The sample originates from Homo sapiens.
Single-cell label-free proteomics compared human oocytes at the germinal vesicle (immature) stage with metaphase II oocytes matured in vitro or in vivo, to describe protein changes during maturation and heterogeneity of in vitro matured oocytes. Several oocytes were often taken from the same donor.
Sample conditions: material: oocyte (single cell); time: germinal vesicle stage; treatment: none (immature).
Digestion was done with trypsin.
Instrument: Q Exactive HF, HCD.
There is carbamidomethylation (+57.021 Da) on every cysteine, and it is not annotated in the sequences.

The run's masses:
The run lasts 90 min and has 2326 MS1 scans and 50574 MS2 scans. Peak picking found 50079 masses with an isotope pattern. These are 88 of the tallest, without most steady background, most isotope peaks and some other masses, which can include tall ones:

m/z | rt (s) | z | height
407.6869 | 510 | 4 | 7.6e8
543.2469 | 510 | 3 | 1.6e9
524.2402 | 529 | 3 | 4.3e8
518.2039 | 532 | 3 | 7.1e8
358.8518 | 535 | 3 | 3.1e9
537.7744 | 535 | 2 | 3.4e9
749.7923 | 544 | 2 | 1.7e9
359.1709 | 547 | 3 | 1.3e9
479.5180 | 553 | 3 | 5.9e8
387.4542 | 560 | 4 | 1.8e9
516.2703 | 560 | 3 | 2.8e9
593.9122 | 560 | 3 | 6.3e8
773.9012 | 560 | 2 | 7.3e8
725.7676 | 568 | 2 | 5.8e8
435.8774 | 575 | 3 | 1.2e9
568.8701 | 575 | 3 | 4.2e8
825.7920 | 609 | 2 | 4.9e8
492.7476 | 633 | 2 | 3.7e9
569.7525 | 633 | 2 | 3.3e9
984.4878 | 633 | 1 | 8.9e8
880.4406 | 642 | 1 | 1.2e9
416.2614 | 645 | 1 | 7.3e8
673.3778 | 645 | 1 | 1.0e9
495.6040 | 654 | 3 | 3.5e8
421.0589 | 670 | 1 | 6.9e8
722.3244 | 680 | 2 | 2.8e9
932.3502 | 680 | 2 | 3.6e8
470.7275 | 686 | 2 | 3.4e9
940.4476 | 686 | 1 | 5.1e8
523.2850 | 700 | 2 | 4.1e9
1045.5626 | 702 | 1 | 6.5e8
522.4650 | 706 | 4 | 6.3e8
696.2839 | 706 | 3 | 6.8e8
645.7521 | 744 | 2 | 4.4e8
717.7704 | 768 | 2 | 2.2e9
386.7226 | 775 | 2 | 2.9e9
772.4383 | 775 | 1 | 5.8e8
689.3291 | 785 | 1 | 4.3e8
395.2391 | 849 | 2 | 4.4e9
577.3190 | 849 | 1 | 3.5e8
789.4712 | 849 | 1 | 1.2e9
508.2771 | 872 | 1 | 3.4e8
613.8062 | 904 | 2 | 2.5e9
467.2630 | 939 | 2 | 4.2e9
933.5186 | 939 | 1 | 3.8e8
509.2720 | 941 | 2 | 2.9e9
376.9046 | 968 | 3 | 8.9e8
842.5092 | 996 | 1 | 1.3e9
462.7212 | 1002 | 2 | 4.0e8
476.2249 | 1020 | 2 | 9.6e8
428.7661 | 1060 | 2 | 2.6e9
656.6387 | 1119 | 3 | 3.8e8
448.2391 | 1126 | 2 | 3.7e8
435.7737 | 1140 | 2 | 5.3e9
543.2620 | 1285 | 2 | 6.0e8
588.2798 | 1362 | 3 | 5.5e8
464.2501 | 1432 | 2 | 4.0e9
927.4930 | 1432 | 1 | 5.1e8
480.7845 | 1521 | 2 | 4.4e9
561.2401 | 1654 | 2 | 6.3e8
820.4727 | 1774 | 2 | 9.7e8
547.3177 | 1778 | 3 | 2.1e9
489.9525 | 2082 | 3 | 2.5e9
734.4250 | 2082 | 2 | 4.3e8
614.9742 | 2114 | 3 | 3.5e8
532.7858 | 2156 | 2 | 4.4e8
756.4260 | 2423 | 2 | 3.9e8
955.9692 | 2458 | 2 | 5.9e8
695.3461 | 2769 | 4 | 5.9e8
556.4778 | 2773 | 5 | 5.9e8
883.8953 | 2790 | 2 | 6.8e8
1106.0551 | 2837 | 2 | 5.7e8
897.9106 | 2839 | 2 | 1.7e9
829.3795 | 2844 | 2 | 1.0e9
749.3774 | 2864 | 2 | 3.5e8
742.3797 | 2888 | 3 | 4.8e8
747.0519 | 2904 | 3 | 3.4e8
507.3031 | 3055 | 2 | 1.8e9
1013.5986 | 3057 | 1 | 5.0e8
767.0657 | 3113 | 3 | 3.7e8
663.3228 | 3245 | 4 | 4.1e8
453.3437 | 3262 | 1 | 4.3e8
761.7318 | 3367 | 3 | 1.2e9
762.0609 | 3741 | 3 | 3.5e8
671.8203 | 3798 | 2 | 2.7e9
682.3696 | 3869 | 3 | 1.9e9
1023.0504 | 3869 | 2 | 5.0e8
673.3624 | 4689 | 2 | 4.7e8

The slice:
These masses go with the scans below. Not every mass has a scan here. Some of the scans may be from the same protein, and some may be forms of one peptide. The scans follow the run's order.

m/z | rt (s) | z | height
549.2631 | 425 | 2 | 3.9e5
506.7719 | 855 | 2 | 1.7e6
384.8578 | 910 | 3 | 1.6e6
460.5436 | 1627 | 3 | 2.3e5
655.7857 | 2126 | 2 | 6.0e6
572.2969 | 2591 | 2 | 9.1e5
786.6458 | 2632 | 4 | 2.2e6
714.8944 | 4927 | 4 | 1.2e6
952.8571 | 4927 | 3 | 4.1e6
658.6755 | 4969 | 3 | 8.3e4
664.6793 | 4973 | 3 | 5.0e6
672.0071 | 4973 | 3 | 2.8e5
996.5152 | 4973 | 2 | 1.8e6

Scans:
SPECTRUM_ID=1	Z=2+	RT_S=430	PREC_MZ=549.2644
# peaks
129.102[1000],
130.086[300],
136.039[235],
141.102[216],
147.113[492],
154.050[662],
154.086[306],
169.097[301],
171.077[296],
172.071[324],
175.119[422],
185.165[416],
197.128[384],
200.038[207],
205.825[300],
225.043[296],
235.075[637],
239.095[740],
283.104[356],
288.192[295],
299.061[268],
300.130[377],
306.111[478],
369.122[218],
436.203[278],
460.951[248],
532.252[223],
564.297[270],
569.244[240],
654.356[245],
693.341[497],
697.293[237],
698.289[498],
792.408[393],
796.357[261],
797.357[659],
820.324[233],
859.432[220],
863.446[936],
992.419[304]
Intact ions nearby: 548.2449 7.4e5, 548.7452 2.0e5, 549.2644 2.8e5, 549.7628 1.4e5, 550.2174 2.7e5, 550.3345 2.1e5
Labelled peaks:
129.102	y1-H2O+
130.086	y1-NH3+
147.113	y1+
171.077	b2-CH4SO+
235.075	b2+
306.111	b3+
564.297	y6+
693.341	y7+
792.408	y8+
863.446	y9+
Peptide candidates: {"SM[Oxidation]AVESTGTAK": 0.99}
Protein: Major vault protein (MVP, Q14764)

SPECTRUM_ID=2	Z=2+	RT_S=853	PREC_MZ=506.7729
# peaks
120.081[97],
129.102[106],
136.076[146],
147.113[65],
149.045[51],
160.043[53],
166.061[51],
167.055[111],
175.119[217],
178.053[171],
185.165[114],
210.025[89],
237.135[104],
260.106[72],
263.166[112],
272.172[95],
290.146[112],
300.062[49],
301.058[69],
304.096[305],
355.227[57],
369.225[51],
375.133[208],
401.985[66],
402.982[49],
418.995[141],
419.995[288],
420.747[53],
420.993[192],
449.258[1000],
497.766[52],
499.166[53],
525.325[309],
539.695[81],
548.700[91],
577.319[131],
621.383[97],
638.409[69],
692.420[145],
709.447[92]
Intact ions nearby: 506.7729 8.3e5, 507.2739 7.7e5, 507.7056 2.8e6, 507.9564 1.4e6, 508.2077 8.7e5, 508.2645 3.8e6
Labelled peaks:
175.119	y1+
260.106	internal-GMA
263.166	y4++
272.172	y2+
304.096	b3+
355.227	y6++
375.133	b4+
420.747	y7++
449.258	y8++
497.766	prec-H2O++
525.325	y4+
621.383	y5-NH3+
638.409	y5+
692.420	y6-NH3+
709.447	y6+
Peptide candidates: {"DGMALPRPR": 0.99}
Protein: Major vault protein (MVP, Q14764)

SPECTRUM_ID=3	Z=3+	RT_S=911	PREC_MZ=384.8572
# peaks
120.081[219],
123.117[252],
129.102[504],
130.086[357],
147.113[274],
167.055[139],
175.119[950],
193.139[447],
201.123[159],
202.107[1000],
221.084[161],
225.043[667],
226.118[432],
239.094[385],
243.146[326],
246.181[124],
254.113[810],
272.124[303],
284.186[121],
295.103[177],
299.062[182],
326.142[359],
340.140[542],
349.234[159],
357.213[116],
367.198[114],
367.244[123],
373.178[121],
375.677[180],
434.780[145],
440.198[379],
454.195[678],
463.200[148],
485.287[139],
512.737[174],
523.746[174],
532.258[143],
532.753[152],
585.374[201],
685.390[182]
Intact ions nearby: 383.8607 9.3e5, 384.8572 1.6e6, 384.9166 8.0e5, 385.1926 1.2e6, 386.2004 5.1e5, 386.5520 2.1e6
Labelled peaks:
129.102	y1-H2O+
130.086	y1-NH3+
147.113	y1+
246.181	y2+
357.213	y3-H2O+
532.258	y9-H2O++
532.753	y9-NH3++
Peptide candidates: {"AQQLAEVEVK plus a calcium ion in place of two protons (+37.947 Da), site not determined": 0.40}
Protein: Major vault protein (MVP, Q14764), if the peptide is right

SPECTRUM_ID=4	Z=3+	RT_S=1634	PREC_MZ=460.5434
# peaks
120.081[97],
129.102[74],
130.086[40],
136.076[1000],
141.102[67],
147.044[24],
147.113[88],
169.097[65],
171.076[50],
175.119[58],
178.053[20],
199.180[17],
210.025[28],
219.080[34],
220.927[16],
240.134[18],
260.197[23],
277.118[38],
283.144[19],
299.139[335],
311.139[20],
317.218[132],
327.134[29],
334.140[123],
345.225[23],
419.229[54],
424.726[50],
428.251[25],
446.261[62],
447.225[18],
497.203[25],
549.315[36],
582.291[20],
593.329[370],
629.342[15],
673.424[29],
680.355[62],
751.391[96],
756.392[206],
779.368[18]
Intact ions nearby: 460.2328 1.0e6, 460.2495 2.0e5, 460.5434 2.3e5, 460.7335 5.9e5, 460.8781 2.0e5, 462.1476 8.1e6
Labelled peaks: -
Peptide candidates: unassigned

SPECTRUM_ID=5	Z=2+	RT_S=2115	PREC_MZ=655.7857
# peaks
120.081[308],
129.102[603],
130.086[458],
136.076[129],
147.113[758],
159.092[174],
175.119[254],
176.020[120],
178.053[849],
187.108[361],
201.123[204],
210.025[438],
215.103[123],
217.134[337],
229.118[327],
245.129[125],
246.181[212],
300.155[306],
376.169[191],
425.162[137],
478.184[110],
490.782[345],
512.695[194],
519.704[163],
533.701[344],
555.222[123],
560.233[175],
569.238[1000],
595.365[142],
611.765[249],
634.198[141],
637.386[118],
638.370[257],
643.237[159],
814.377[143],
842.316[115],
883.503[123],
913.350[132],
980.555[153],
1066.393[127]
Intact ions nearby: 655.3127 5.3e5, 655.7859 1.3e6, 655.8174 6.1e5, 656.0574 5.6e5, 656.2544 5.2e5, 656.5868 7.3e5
Labelled peaks:
129.102	y1-H2O+
130.086	y1-NH3+
147.113	y1+
201.123	a2+
229.118	b2+
246.181	y2+
300.155	b3+
Peptide candidates: {"DLAVAGPEMQVK + an iron(III) ion in place of three protons (+52.911 Da) (site open)": 0.40}
Protein: Major vault protein (MVP, Q14764), if the peptide is right

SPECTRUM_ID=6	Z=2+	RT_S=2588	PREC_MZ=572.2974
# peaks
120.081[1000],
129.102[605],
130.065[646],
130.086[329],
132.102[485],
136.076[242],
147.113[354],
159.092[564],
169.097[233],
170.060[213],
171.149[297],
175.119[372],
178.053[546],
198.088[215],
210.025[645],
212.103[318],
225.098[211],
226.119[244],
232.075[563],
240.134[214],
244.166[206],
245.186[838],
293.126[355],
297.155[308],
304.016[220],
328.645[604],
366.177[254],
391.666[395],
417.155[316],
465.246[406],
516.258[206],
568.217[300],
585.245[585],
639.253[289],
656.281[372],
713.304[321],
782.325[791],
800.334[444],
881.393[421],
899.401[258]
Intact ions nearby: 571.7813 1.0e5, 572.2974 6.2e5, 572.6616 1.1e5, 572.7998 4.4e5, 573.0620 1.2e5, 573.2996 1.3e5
Labelled peaks:
132.102	y1+
232.075	b2+
240.134	internal-PAA
245.186	y2+
297.155	internal-PAAG
417.155	b4+
568.217	b6-NH3+
585.245	b6+
639.253	b7-NH3+
656.281	b7+
713.304	b8+
782.325	b9-H2O+
800.334	b9+
881.393	b10-H2O+
899.401	b10+
Peptide candidates: {"ACANPAAGSVIL": 0.99}
Protein: Phosphoglycerate kinase 1 (PGK1, P00558)

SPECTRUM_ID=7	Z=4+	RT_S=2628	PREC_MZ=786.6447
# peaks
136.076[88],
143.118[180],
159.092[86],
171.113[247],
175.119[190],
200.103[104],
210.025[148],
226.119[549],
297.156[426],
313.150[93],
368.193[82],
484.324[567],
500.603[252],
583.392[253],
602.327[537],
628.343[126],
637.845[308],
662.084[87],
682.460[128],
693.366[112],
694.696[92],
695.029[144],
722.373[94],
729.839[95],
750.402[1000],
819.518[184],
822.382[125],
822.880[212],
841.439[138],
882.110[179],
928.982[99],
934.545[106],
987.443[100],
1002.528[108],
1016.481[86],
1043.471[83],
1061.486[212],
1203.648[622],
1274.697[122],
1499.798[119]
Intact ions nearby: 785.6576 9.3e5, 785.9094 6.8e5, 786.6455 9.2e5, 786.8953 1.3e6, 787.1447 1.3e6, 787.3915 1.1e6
Labelled peaks:
143.118	a2+
171.113	b2+
175.119	y1+
226.119	internal-APG
297.156	b4-H2O+
313.150	internal-SPQ
368.193	internal-AQAP
484.324	y4+
583.392	y5+
628.343	y12-H2O++
682.460	y6+
819.518	y7+
Peptide candidates: {"VASGPSPGEGISPQSAQAPQAPGDNHVVPVLR and an aluminium ion in place of three protons (+23.958 Da), position not fixed by the fragments": 0.40}
Protein: Major vault protein (MVP, Q14764), if the peptide is right

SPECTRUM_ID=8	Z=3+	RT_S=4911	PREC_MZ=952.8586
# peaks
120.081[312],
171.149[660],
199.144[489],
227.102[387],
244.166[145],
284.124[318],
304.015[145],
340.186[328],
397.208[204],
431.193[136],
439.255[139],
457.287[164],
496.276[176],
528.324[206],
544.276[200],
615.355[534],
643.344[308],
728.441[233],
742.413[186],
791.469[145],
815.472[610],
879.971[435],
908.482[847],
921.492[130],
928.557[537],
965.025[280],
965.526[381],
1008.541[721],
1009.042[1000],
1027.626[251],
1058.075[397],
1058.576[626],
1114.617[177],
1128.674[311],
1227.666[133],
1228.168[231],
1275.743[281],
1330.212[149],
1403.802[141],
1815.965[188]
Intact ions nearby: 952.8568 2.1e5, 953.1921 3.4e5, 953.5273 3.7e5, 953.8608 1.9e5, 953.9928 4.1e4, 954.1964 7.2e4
Labelled peaks:
120.081	imm(F)
171.149	a2+
199.144	b2+
227.102	internal-PE
244.166	y2+
284.124	internal-GPE
340.186	internal-PEL
397.208	internal-GPEL
431.193	internal-FGPE
439.255	internal-PELV
457.287	y4+
528.324	y5+
615.355	y6+
728.441	y7+
742.413	b7+
815.472	y8+
879.971	y16++
908.482	y17++
928.557	y9+
965.025	y18++
965.526	y18++ M+1
1008.541	y19++
1009.042	y19++ M+1
1027.626	y10+
1058.075	y20++
1058.576	y20++ M+1
1114.617	y21++
1128.674	y11+
1227.666	y23++
1228.168	y23++ M+1
1275.743	y12+
1403.802	y13+
1815.965	y17+
Peptide candidates: {"VVFGPELVSLGPEEQFTVLSLSAGRPK": 0.99}
Protein: Major vault protein (MVP, Q14764)

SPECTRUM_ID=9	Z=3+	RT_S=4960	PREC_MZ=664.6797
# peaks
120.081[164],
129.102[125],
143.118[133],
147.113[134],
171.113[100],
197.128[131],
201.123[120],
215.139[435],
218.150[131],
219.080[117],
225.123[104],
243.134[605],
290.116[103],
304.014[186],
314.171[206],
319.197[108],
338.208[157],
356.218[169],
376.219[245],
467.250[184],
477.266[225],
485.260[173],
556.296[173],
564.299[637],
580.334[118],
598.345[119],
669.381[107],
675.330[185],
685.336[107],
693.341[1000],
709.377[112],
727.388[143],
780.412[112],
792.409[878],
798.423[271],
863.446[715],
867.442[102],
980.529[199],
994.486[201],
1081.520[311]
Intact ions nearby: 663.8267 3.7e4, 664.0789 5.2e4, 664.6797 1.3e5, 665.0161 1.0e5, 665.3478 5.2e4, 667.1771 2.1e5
Compared with scan 1, the neutral mass is about 894.50 Da heavier. Shared peaks include scan 1's y1+, y6+, y7+, y8+ and y9+.
Labelled peaks:
129.102	y1-H2O+
143.118	internal-AV-CO
147.113	y1+
171.113	internal-AV
201.123	y2-NH3+
215.139	a2+
218.150	y2+
219.080	internal-SM
225.123	b2-H2O+
243.134	b2+
290.116	internal-SMA
314.171	internal-LEA
319.197	y3+
338.208	b3-H2O+
356.218	b3+
376.219	y4+
467.250	b4-H2O+
477.266	y5+
485.260	b4+
564.299	y6+
580.334	b5-H2O+
598.345	b5+
675.330	y7-H2O+
693.341	y7+
709.377	b6-H2O+
727.388	b6+
780.412	b7-H2O+
792.409	y8+
798.423	b7+
863.446	y9+
980.529	b9-H2O+
994.486	y10+
1081.520	y11+
Peptide candidates: {"ELLELEALSMAVESTGTAK": 0.99}
Protein: Major vault protein (MVP, Q14764)

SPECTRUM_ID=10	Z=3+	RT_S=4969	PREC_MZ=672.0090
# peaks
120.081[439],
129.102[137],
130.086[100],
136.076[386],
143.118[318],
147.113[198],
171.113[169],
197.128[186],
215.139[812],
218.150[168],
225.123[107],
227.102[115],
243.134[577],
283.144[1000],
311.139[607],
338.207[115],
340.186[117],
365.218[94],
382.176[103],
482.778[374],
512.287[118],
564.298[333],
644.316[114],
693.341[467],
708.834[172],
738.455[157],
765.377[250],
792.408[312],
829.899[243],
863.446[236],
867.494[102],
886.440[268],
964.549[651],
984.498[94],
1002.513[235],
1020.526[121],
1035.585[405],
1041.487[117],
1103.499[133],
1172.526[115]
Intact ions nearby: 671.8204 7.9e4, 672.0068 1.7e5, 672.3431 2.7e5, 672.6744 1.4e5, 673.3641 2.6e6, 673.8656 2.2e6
Labelled peaks: -
Peptide candidates: none found

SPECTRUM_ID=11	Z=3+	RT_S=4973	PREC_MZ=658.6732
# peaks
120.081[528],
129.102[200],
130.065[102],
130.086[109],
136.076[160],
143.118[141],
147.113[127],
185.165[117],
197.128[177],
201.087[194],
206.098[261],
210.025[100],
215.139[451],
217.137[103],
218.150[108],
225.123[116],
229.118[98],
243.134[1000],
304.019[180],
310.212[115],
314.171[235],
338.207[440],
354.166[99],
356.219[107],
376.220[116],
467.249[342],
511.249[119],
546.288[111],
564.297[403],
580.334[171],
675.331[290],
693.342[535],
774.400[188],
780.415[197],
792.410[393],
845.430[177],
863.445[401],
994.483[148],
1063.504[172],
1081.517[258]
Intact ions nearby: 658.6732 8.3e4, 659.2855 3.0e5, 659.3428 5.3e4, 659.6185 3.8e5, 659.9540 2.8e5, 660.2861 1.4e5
Labelled peaks:
129.102	y1-H2O+
130.086	y1-NH3+
147.113	y1+
215.139	a2+
218.150	y2+
225.123	b2-H2O+
229.118	internal-VE
243.134	b2+
338.207	b3-H2O+
354.166	internal-ELE[Dehydrated]
356.219	b3+
376.220	y4+
467.249	b4-H2O+
546.288	y6-H2O+
564.297	y6+
580.334	b5-H2O+
675.331	y7-H2O+
693.342	y7+
774.400	y8-H2O+
780.415	b7+
792.410	y8+
845.430	y9-H2O+
863.445	y9+
994.483	y10+
1063.504	y11-H2O+
1081.517	y11+
Peptide candidates: {"ELLELE[Dehydrated]ALSMAVESTGTAK": 0.50, "ELLELEALS[Dehydrated]MAVESTGTAK": 0.20, "ELLE[Dehydrated]LEALSMAVESTGTAK": 0.15}
Protein: Major vault protein (MVP, Q14764)

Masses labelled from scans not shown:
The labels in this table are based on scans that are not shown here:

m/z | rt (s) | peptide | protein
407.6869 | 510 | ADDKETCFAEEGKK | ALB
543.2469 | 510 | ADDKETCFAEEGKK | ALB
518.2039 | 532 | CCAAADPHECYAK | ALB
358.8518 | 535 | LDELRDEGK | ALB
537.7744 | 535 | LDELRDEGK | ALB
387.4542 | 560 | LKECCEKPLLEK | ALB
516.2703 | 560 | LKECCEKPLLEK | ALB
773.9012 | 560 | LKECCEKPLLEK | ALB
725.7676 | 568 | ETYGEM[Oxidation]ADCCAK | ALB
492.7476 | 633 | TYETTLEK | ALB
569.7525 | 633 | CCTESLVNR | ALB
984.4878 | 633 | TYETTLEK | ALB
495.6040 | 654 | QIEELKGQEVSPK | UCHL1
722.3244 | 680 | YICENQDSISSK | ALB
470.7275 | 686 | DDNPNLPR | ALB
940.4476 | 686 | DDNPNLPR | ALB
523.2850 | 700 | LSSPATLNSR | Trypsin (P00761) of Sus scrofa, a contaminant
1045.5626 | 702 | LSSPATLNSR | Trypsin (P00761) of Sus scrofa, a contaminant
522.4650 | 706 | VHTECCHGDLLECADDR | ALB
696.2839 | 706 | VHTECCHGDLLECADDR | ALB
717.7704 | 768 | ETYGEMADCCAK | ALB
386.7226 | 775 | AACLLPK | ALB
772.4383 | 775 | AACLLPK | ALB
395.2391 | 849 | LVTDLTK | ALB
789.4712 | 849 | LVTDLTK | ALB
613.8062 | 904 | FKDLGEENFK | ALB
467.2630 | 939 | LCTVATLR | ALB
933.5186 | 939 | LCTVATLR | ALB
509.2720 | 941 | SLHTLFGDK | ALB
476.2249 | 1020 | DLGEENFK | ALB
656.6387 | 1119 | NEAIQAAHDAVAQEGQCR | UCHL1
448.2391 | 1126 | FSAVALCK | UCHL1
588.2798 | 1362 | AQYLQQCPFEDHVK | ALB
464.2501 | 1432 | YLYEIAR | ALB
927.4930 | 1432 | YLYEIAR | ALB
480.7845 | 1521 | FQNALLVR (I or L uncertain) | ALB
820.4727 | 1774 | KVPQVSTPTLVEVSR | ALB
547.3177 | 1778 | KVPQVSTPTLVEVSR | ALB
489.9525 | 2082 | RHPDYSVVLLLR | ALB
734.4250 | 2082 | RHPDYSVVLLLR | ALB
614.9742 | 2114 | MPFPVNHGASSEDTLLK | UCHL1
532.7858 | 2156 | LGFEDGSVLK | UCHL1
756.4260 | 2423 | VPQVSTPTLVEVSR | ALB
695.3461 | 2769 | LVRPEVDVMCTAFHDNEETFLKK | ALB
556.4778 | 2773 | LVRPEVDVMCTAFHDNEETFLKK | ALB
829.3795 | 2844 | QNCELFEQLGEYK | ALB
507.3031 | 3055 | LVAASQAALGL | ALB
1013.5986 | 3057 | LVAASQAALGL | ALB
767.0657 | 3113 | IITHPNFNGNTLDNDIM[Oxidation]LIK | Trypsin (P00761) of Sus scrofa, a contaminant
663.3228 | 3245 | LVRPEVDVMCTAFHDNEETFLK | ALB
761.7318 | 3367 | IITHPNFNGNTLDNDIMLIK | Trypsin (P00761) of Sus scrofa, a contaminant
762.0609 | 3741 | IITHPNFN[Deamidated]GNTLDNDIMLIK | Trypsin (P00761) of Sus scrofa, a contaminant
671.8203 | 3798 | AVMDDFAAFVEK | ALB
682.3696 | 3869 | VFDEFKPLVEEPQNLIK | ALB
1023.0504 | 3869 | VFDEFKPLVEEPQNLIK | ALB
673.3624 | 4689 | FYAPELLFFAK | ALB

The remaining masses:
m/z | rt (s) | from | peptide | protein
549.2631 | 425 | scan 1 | SM[Oxidation]AVESTGTAK | MVP
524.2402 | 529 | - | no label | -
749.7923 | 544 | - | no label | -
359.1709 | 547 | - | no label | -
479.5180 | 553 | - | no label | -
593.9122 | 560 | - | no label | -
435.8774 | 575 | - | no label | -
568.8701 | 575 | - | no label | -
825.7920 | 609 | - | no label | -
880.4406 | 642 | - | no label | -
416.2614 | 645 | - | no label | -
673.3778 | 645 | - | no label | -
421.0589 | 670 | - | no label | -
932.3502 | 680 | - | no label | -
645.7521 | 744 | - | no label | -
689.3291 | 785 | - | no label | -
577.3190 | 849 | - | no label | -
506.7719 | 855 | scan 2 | DGMALPRPR | MVP
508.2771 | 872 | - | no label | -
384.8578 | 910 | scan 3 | AQQLAEVEVK + a calcium ion in place of two protons (+37.947 Da) (site open) (only a guess) | MVP, if the peptide is right
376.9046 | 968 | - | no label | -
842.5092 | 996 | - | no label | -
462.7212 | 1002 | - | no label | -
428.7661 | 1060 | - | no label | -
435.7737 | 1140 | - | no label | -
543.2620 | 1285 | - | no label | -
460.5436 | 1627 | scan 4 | no label | -
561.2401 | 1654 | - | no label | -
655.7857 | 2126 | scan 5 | DLAVAGPEMQVK plus an iron(III) ion in place of three protons (+52.911 Da), site not determined (only a guess) | MVP, if the peptide is right
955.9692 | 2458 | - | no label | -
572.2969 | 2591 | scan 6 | ACANPAAGSVIL | PGK1
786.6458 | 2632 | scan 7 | VASGPSPGEGISPQSAQAPQAPGDNHVVPVLR and an aluminium ion in place of three protons (+23.958 Da), position not fixed by the fragments (only a guess) | MVP, if the peptide is right
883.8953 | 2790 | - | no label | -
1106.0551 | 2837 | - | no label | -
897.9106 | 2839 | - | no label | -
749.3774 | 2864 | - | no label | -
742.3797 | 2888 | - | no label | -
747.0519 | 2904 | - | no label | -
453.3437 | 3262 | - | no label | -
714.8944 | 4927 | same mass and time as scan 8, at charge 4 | VVFGPELVSLGPEEQFTVLSLSAGRPK | MVP
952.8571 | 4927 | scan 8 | VVFGPELVSLGPEEQFTVLSLSAGRPK | MVP
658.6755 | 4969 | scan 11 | ELLELE[Dehydrated]ALSMAVESTGTAK (site uncertain) | MVP
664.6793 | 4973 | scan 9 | ELLELEALSMAVESTGTAK | MVP
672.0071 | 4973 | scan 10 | no label | -
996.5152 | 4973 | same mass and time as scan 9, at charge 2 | ELLELEALSMAVESTGTAK | MVP

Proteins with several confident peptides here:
- Scans 1, 2, 8, 9 and 11: 4 peptides of Major vault protein (MVP, Q14764). These scans cover residues 480-506, 615-623 and 705-723 of its 893 residues. Scans 3, 5 and 7 may belong here too.